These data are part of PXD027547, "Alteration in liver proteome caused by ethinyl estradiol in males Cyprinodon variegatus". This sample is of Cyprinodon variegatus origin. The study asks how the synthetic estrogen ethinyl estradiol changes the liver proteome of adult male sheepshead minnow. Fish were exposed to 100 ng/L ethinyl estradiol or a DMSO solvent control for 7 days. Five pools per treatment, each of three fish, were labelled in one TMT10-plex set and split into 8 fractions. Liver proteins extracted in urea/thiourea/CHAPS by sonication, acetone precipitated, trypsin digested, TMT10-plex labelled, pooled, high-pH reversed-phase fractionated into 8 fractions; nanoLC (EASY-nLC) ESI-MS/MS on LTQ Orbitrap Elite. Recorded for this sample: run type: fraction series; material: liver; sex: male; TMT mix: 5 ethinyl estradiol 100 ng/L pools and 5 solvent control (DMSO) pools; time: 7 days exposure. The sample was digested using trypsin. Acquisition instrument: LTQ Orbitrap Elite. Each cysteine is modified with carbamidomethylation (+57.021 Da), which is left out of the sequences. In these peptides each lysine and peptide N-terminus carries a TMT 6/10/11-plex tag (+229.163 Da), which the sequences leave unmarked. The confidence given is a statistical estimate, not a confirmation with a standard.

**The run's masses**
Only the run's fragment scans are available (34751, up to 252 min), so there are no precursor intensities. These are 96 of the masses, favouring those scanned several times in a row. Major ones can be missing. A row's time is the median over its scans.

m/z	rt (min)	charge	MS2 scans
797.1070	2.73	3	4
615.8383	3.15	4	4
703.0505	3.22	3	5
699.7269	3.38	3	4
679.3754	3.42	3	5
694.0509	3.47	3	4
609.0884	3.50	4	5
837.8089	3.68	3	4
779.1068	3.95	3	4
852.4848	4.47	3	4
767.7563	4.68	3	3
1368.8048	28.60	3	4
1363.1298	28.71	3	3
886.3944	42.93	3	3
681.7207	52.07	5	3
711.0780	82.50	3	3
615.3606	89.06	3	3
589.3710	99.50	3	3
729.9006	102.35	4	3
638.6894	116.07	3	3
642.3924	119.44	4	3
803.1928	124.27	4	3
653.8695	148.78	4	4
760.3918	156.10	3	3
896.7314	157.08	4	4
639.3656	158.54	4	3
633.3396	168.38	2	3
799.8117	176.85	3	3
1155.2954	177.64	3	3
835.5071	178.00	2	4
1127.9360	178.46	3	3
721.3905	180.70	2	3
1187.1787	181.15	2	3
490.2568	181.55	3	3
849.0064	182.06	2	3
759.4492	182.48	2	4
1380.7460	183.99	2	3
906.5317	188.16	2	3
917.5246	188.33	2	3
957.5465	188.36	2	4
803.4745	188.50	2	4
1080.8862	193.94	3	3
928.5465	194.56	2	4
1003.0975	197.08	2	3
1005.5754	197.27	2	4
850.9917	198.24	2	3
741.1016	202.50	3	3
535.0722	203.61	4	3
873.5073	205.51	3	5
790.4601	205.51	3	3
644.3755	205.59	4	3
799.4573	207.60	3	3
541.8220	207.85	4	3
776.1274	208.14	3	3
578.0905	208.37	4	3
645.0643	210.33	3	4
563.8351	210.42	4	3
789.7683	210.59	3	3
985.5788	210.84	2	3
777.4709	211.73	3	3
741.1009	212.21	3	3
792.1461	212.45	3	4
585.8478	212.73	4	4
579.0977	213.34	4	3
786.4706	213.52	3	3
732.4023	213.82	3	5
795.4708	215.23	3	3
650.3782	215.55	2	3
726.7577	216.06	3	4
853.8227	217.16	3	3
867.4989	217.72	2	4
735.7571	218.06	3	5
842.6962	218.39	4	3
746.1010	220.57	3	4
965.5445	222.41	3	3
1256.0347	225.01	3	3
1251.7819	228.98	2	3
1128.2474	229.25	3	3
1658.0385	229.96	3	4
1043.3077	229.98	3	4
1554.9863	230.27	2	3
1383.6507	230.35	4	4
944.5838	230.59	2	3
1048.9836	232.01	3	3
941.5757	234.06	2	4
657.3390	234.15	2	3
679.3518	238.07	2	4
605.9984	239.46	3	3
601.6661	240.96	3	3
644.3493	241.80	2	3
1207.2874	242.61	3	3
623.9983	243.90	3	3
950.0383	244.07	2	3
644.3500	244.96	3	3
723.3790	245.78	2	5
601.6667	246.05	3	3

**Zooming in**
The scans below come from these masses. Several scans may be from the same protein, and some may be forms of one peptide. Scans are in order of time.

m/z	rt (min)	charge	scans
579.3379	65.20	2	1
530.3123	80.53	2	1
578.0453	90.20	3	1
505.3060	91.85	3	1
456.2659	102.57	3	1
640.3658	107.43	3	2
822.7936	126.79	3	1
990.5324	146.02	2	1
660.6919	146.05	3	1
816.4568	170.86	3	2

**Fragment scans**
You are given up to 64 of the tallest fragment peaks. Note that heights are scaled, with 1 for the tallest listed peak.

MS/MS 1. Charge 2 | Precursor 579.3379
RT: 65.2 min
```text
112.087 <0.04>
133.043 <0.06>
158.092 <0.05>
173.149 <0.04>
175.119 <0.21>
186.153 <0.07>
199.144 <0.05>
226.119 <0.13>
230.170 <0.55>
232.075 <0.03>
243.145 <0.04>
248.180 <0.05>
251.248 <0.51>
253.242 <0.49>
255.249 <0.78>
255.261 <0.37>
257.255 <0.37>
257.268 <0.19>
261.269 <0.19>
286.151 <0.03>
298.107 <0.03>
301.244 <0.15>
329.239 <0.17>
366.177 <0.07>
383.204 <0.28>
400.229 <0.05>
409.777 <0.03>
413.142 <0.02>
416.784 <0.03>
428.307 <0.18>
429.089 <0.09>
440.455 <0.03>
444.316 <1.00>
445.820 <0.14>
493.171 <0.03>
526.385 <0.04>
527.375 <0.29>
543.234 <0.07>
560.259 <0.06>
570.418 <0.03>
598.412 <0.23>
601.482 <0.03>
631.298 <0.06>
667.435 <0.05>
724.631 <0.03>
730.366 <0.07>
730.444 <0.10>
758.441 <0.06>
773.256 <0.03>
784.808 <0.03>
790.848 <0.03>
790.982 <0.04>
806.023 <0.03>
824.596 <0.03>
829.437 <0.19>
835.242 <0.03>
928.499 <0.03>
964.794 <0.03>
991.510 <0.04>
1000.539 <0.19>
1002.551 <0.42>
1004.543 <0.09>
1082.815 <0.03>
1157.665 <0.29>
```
Suggested sequence: VVVACPQR
Certainty: 0.99
Protein: Acylamino-acid-releasing enzyme (A0A3Q2E8I8)
Assignments: 175.119 (y1), 400.229 (y3), 560.259 (y4), 631.298 (y5), 730.366 (y6), 829.437 (y7), 329.239 (b1), 428.307 (b2), 527.375 (b3), 598.412 (b4), 758.441 (b5), 158.092 (y1-NH3), 286.151 (y2-NH3), 383.204 (y3-NH3), 543.234 (y4-NH3), 301.244 (a1), 570.418 (a4), 730.444 (a5), 1157.665 (parent), 112.087 (immonium R-NH3), 133.043 (immonium C(cam)), 230.170 (tag ion)

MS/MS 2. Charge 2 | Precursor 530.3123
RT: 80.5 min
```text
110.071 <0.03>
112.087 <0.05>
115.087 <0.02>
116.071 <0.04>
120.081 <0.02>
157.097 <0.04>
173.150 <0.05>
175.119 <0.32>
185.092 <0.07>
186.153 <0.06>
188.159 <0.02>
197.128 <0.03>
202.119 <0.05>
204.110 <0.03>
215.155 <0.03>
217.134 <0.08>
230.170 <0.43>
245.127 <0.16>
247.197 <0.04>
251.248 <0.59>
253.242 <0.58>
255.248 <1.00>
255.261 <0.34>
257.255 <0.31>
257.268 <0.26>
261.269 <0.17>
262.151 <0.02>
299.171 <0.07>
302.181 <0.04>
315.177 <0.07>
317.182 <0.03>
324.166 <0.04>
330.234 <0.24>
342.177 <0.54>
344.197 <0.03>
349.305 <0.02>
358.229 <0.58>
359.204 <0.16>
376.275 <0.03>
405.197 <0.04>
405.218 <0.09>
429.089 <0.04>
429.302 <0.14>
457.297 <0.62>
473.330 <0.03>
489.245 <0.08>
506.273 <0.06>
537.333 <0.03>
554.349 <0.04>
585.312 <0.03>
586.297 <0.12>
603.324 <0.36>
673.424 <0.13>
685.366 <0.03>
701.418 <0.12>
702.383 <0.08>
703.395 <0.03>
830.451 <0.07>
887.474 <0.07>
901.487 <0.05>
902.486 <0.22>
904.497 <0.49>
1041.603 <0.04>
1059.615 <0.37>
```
Suggested sequence: QVPFPSR
Certainty: 0.99
Protein: 3-hydroxyacyl-CoA dehydrogenase type-2 (A0A3Q2DZR4)
Assignments: 175.119 (y1), 262.151 (y2), 359.204 (y3), 506.273 (y4), 603.324 (y5), 358.229 (b1), 457.297 (b2), 554.349 (b3), 701.418 (b4), 245.127 (y2-NH3), 342.177 (y3-NH3), 489.245 (y4-NH3), 585.312 (y5-H2O), 586.297 (y5-NH3), 685.366 (y6-NH3), 330.234 (a1), 429.302 (a2), 673.424 (a4), 1059.615 (parent), 344.197 (internal VPF), 112.087 (immonium R-NH3), 120.081 (immonium F), 230.170 (tag ion)

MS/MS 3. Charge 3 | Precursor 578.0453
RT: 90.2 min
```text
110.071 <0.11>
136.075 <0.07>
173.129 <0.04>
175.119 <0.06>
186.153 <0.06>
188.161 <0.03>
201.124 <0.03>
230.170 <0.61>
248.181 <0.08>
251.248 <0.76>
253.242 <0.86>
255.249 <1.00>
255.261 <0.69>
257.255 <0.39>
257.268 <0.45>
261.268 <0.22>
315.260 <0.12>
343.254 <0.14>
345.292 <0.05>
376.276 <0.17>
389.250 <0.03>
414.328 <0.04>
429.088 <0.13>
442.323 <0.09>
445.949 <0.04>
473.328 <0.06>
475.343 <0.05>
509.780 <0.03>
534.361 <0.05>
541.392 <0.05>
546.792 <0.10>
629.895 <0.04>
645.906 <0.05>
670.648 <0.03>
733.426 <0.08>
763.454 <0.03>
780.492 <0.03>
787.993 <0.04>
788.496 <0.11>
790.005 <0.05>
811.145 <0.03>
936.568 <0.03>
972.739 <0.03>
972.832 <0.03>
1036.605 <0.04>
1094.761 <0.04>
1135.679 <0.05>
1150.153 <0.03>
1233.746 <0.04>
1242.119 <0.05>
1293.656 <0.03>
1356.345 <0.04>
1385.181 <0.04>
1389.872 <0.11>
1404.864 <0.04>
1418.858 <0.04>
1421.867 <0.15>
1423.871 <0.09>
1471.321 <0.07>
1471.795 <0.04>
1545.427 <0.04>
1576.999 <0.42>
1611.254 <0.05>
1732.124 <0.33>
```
Suggested sequence: LVVTKEEVK
Certainty: 0.80
Protein: selenide, water dikinase (A0A3Q2E3W0), if the peptide is right
Assignments: 376.276 (y1), 475.343 (y2), 733.426 (y4), 645.906 (y7 2+), 1389.872 (y8), 343.254 (b1), 442.323 (b2), 541.392 (b3), 315.260 (a1), 414.328 (a2), 1732.124 (parent), 230.170 (tag ion)

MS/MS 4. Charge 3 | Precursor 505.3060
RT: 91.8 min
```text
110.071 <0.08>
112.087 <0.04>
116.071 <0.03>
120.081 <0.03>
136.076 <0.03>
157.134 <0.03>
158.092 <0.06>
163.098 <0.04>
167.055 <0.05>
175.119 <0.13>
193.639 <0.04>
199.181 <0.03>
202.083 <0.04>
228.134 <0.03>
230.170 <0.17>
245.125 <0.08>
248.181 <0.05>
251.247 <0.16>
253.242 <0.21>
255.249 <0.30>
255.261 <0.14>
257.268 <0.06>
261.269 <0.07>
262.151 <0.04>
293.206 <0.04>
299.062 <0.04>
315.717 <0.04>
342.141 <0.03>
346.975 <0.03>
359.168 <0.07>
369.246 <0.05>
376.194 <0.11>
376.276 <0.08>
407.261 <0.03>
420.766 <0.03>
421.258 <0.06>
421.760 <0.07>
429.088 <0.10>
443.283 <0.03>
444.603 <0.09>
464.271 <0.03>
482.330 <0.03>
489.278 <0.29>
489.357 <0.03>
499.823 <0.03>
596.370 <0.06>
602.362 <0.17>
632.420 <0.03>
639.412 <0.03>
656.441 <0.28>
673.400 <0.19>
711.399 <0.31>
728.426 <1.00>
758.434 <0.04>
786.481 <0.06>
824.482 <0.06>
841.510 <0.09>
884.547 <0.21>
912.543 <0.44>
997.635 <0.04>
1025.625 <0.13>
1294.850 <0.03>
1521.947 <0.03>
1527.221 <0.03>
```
Suggested sequence: RLGGDLAIINSR
Certainty: 0.99
Protein: CD209 antigen-like protein A (A0A3Q2G6W0)
Assignments: 175.119 (y1), 262.151 (y2), 376.194 (y3), 489.278 (y4), 602.362 (y5), 673.400 (y6), 786.481 (y7), 193.639 (b1 2+), 728.426 (b5), 841.510 (b6), 421.258 (b6 2+), 912.543 (b7), 1025.625 (b8), 158.092 (y1-NH3), 245.125 (y2-NH3), 359.168 (y3-NH3), 482.330 (b2-NH3), 596.370 (b4-NH3), 711.399 (b5-NH3), 824.482 (b6-NH3), 884.547 (a7), 997.635 (a8), 202.083 (internal NS), 228.134 (internal IN), 112.087 (immonium R-NH3), 230.170 (tag ion)

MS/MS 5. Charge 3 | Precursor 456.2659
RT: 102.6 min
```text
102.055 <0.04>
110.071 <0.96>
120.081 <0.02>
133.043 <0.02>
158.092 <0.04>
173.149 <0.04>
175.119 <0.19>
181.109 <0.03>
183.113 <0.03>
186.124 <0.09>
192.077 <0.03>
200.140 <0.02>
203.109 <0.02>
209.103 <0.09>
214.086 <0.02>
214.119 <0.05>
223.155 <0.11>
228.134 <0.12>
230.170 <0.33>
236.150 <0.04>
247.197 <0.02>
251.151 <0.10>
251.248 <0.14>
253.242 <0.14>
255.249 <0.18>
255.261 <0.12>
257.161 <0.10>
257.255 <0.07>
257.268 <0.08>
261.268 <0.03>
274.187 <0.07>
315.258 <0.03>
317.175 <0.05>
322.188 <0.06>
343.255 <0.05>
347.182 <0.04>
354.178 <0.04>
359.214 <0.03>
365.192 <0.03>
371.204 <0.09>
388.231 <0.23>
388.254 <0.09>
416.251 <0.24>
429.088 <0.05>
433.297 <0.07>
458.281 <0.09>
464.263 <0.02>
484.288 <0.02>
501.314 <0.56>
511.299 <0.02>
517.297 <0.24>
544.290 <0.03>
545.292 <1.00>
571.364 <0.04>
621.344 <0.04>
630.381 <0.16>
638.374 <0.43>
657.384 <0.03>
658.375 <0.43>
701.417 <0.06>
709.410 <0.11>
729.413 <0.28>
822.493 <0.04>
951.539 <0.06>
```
Suggested sequence: WELAHLNVR
Certainty: 0.99
Protein: CD209 antigen-like protein A (A0A3Q2G6W0)
Assignments: 175.119 (y1), 274.187 (y2), 388.231 (y3), 501.314 (y4), 638.374 (y5), 709.410 (y6), 822.493 (y7), 951.539 (y8), 416.251 (b1), 545.292 (b2), 658.375 (b3), 729.413 (b4), 158.092 (y1-NH3), 257.161 (y2-NH3), 371.204 (y3-NH3), 484.288 (y4-NH3), 621.344 (y5-NH3), 388.254 (a1), 517.297 (a2), 630.381 (a3), 701.417 (a4), 181.109 (internal AH-CO), 186.124 (internal NV-CO), 200.140 (internal LN-CO), 209.103 (internal AH), 214.119 (internal NV), 223.155 (internal HL-CO), 228.134 (internal LN), 251.151 (internal HL), 322.188 (internal LAH), 365.192 (internal HLN), 464.263 (internal HLNV), 102.055 (immonium E), 110.071 (immonium H), 230.170 (tag ion)

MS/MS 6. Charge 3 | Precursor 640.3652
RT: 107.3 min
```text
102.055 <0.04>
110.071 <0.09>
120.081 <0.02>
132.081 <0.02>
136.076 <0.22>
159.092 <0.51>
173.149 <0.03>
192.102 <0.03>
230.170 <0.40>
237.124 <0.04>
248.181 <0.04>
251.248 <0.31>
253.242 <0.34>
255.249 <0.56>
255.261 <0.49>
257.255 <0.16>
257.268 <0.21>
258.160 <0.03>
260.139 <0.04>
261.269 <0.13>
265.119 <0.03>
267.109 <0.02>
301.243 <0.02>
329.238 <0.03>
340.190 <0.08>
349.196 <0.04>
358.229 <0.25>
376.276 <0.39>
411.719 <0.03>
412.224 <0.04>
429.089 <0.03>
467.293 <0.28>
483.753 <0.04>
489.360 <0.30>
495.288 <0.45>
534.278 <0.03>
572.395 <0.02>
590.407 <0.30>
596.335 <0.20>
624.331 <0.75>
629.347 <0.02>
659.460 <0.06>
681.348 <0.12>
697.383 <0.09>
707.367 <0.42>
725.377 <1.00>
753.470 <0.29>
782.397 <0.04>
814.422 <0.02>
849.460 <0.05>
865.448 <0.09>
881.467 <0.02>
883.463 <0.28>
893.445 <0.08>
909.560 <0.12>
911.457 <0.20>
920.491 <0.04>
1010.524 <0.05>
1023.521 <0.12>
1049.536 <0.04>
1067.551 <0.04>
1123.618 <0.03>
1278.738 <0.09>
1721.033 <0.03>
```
Suggested sequence: QHETWVGVYTLK
Certainty: 0.99
Protein: Mammalian ependymin-related protein 1 (A0A3Q2CS84)
Assignments: 376.276 (y1), 489.360 (y2), 590.407 (y3), 753.470 (y4), 909.560 (y6), 358.229 (b1), 495.288 (b2), 624.331 (b3), 725.377 (b4), 911.457 (b5), 1010.524 (b6), 1067.551 (b7), 534.278 (b7 2+), 572.395 (y3-H2O), 1278.738 (y9-NH3), 707.367 (b4-H2O), 893.445 (b5-H2O), 1049.536 (b7-H2O), 467.293 (a2), 596.335 (a3), 697.383 (a4), 883.463 (a5), 237.124 (internal YT-CO), 265.119 (internal YT), 267.109 (internal HE), 102.055 (immonium E), 110.071 (immonium H), 136.076 (immonium Y), 159.092 (immonium W), 230.170 (tag ion)

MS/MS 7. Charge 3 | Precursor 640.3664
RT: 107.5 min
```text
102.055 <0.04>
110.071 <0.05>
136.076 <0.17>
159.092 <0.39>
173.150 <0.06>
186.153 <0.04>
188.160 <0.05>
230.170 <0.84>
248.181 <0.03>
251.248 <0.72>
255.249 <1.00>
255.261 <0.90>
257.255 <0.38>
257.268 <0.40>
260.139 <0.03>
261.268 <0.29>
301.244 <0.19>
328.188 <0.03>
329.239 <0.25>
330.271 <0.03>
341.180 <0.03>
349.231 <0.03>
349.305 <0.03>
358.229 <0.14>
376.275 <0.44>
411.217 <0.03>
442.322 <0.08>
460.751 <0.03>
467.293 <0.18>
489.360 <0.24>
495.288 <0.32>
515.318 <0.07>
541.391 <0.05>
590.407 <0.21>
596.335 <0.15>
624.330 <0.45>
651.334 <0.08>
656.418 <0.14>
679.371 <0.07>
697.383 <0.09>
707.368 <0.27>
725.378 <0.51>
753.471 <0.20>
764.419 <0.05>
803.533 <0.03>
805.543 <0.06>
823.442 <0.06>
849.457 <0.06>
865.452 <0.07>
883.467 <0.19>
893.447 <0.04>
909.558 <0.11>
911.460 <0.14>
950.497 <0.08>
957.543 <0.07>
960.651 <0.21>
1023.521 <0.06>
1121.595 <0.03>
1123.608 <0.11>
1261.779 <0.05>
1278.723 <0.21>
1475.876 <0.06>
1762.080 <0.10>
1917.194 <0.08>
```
Same precursor as scan 6 and at about the same time. Shared peaks include that scan's b3, b4, b5, y1, y2, y3, y4 and y6.
Suggested sequence: QHETWVGVYTLK
Certainty: 0.99
Protein: Mammalian ependymin-related protein 1 (A0A3Q2CS84)
Assignments: 376.275 (y1), 489.360 (y2), 590.407 (y3), 753.471 (y4), 909.558 (y6), 358.229 (b1), 495.288 (b2), 624.330 (b3), 725.378 (b4), 911.460 (b5), 1278.723 (y9-NH3), 707.368 (b4-H2O), 893.447 (b5-H2O), 467.293 (a2), 596.335 (a3), 697.383 (a4), 883.467 (a5), 102.055 (immonium E), 110.071 (immonium H), 136.076 (immonium Y), 159.092 (immonium W), 230.170 (tag ion)

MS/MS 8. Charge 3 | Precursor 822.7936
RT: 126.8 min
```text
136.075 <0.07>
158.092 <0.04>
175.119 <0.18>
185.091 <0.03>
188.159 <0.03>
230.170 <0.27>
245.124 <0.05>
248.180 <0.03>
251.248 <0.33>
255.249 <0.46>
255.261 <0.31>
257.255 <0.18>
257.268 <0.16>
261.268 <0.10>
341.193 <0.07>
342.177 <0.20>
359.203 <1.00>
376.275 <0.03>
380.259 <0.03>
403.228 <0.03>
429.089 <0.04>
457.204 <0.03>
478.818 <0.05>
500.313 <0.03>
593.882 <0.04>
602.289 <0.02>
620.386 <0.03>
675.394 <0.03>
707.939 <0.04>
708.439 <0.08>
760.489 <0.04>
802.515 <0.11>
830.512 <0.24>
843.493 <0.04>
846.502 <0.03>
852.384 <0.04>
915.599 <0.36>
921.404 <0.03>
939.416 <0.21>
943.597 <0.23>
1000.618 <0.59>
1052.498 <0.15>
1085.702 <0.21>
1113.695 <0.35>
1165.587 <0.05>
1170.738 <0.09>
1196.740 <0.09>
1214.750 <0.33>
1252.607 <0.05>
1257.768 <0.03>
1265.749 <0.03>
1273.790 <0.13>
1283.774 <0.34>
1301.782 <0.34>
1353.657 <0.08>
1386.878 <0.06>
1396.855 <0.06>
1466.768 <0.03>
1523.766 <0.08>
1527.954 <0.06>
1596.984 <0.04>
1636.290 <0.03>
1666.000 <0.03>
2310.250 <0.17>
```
Suggested sequence: EKNIGITSLISSYQDPSR
Certainty: 0.99
Protein: CD209 antigen-like protein A (A0A3Q2G6W0)
Assignments: 175.119 (y1), 359.203 (y3), 602.289 (y5), 852.384 (y7), 939.416 (y8), 1052.498 (y9), 1165.587 (y10), 1252.607 (y11), 1353.657 (y12), 1523.766 (y14), 830.512 (b3), 943.597 (b4), 1000.618 (b5), 1113.695 (b6), 1214.750 (b7), 1301.782 (b8), 707.939 (b9 2+), 1527.954 (b10), 158.092 (y1-NH3), 245.124 (y2-NH3), 341.193 (y3-H2O), 342.177 (y3-NH3), 457.204 (y4-NH3), 921.404 (y8-H2O), 1196.740 (b7-H2O), 1283.774 (b8-H2O), 1396.855 (b9-H2O), 1596.984 (b11-H2O), 802.515 (a3), 915.599 (a4), 1085.702 (a6), 1273.790 (a8), 185.091 (internal PS), 136.075 (immonium Y), 230.170 (tag ion)

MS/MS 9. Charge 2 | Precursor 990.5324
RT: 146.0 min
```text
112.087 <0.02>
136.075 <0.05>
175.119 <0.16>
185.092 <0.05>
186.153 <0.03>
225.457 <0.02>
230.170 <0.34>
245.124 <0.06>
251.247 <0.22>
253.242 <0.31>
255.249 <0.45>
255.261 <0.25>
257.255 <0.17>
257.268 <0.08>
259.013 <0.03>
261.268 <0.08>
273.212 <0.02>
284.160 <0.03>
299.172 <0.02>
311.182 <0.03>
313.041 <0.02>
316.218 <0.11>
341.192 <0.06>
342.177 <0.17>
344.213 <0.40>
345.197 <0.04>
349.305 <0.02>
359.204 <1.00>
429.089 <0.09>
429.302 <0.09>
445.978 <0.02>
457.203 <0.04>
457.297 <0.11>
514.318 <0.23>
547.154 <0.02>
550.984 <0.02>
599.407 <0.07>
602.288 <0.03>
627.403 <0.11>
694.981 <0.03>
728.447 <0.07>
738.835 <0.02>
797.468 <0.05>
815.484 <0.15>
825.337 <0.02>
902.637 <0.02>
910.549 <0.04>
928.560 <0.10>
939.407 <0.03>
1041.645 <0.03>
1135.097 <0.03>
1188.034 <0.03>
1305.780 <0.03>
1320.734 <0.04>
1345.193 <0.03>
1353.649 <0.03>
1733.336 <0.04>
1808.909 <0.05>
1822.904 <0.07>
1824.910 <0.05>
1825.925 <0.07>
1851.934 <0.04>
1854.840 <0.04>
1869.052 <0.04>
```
Compared with scan 8, this peptide measures about 486.31 Da lighter. The peaks in common include scan 8's y1, y3, y5, y8 and y12. Shifted by that mass: scan 8's b4 to 457.297 (b2 here), b5 to 514.318 (b3 here), b7 to 728.447 (b5 here), b8 to 815.484 (b6 here), b10 to 1041.645 (b8 here).
Suggested sequence: NIGITSLISSYQDPSR
Certainty: 0.99
Protein: CD209 antigen-like protein A (A0A3Q2G6W0)
Assignments: 175.119 (y1), 359.204 (y3), 602.288 (y5), 939.407 (y8), 1353.649 (y12), 344.213 (b1), 457.297 (b2), 514.318 (b3), 627.403 (b4), 728.447 (b5), 815.484 (b6), 928.560 (b7), 1041.645 (b8), 245.124 (y2-NH3), 341.192 (y3-H2O), 342.177 (y3-NH3), 457.203 (y4-NH3), 797.468 (b6-H2O), 910.549 (b7-H2O), 316.218 (a1), 429.302 (a2), 599.407 (a4), 185.092 (internal PS), 112.087 (immonium R-NH3), 136.075 (immonium Y), 230.170 (tag ion)

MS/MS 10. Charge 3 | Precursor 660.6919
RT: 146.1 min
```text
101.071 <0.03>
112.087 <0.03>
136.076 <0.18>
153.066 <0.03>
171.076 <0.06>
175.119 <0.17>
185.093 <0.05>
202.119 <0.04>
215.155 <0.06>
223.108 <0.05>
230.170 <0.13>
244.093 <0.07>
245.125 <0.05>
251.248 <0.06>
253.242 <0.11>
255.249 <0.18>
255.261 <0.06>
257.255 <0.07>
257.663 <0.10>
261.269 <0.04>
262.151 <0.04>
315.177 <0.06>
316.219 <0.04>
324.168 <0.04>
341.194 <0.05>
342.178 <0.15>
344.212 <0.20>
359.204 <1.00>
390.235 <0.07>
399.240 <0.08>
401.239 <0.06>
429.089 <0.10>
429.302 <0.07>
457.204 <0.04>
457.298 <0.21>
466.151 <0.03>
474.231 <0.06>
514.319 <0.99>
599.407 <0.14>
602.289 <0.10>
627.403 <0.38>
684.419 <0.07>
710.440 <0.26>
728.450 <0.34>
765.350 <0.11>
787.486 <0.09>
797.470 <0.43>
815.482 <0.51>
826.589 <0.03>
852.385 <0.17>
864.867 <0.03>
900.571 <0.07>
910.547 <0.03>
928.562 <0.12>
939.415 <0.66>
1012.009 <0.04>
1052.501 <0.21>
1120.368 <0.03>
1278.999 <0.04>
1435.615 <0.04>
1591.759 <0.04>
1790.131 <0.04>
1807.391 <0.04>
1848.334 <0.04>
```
Same neutral mass as scan 9, in a different charge state and at about the same time. The peaks in common include that scan's b4, b5, b6, b7, y1, y3, y5 and y8.
Suggested sequence: NIGITSLISSYQDPSR
Certainty: 0.99
Protein: CD209 antigen-like protein A (A0A3Q2G6W0)
Assignments: 175.119 (y1), 262.151 (y2), 359.204 (y3), 474.231 (y4), 602.289 (y5), 765.350 (y6), 852.385 (y7), 939.415 (y8), 1052.501 (y9), 344.212 (b1), 457.298 (b2), 514.319 (b3), 627.403 (b4), 728.450 (b5), 815.482 (b6), 928.562 (b7), 245.125 (y2-NH3), 341.194 (y3-H2O), 342.178 (y3-NH3), 457.204 (y4-NH3), 710.440 (b5-H2O), 797.470 (b6-H2O), 910.547 (b7-H2O), 316.219 (a1), 429.302 (a2), 599.407 (a4), 787.486 (a6), 900.571 (a7), 185.093 (internal PS), 244.093 (internal QD), 401.239 (internal SLIS), 101.071 (immonium Q), 112.087 (immonium R-NH3), 136.076 (immonium Y), 230.170 (tag ion)

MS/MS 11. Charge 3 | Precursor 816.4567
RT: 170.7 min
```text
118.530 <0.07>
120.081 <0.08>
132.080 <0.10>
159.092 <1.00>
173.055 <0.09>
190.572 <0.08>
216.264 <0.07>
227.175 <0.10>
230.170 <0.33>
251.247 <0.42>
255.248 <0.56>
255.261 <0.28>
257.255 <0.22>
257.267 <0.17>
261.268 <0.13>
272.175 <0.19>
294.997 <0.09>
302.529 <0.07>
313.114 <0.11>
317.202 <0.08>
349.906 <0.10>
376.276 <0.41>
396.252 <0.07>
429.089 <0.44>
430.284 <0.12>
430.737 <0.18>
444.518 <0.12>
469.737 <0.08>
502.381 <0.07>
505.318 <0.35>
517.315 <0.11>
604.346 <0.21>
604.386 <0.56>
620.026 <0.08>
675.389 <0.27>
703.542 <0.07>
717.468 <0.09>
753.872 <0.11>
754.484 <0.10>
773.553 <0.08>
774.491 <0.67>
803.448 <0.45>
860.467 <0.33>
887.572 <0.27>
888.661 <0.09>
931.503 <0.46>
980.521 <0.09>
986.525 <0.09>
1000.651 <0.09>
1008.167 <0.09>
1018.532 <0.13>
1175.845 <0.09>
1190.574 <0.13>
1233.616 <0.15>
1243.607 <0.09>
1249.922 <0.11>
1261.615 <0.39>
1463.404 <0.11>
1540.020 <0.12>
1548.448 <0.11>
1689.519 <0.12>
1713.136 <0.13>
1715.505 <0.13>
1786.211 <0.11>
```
Suggested sequence: SLSSAQGASN(deam)GAWIIGIVEK
Certainty: 0.90
Protein: selenide, water dikinase (A0A3Q2E3W0)
Assignments: 376.276 (y1), 505.318 (y2), 604.386 (y3), 717.468 (y4), 774.491 (y5), 887.572 (y6), 1000.651 (y7), 317.202 (b1), 430.284 (b2), 517.315 (b3), 604.346 (b4), 675.389 (b5), 803.448 (b6), 860.467 (b7), 931.503 (b8), 1018.532 (b9), 1190.574 (b11), 1261.615 (b12), 1243.607 (b12-H2O), 1233.616 (a12), 173.055 (internal N(deam)G), 227.175 (internal II), 159.092 (immonium W), 230.170 (tag ion)

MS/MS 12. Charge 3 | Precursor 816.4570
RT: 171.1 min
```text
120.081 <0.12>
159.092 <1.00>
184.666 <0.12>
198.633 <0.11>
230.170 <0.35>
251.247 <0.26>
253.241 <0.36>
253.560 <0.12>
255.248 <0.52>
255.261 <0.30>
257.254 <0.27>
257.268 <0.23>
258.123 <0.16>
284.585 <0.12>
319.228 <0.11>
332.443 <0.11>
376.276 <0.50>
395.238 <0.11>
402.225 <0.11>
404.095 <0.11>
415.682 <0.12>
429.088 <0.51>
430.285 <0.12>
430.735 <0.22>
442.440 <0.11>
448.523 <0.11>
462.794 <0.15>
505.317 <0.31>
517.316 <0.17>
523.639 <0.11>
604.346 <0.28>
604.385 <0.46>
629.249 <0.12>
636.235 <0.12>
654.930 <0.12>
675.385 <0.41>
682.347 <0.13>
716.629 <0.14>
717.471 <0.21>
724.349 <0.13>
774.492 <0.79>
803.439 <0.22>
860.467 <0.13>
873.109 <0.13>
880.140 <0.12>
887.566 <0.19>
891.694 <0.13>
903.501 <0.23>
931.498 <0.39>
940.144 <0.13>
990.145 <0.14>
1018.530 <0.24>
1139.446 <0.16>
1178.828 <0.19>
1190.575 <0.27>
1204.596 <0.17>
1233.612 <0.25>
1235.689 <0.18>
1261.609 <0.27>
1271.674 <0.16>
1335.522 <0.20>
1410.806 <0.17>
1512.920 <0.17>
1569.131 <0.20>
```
The same precursor as scan 11 and at about the same time. Recurring here: that scan's b11, b12, y1, y2, y3, y4, y5 and y6.
Suggested sequence: SLSSAQGASN(deam)GAWIIGIVEK
Certainty: 0.90
Protein: selenide, water dikinase (A0A3Q2E3W0)
Assignments: 376.276 (y1), 505.317 (y2), 604.385 (y3), 717.471 (y4), 774.492 (y5), 887.566 (y6), 430.285 (b2), 517.316 (b3), 604.346 (b4), 675.385 (b5), 803.439 (b6), 860.467 (b7), 931.498 (b8), 1018.530 (b9), 1190.575 (b11), 1261.609 (b12), 903.501 (a8), 258.123 (internal AW), 159.092 (immonium W), 230.170 (tag ion)

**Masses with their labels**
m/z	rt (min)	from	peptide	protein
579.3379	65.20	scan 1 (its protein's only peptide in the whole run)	VVVACPQR	Acylamino-acid-releasing enzyme (A0A3Q2E8I8) (rests on one peptide)
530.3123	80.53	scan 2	QVPFPSR	3-hydroxyacyl-CoA dehydrogenase type-2 (A0A3Q2DZR4)
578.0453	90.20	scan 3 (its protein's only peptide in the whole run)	LVVTKEEVK (uncertain)	selenide, water dikinase (A0A3Q2E3W0), if the peptide is right (rests on one peptide)
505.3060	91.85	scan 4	RLGGDLAIINSR	CD209 antigen-like protein A (A0A3Q2G6W0)
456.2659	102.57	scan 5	WELAHLNVR	CD209 antigen-like protein A (A0A3Q2G6W0)
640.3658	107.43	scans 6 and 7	QHETWVGVYTLK	Mammalian ependymin-related protein 1 (A0A3Q2CS84)
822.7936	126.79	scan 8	EKNIGITSLISSYQDPSR	CD209 antigen-like protein A (A0A3Q2G6W0)
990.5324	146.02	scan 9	NIGITSLISSYQDPSR	CD209 antigen-like protein A (A0A3Q2G6W0)
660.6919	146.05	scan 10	NIGITSLISSYQDPSR	CD209 antigen-like protein A (A0A3Q2G6W0)
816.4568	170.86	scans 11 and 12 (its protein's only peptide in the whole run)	SLSSAQGASN(deam)GAWIIGIVEK	selenide, water dikinase (A0A3Q2E3W0) (rests on one peptide)

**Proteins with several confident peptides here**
- Scans 4, 5, 8, 9 and 10: 4 peptides of CD209 antigen-like protein A (A0A3Q2G6W0). These scans cover residues 123-131 and 197-226 of its 306 residues.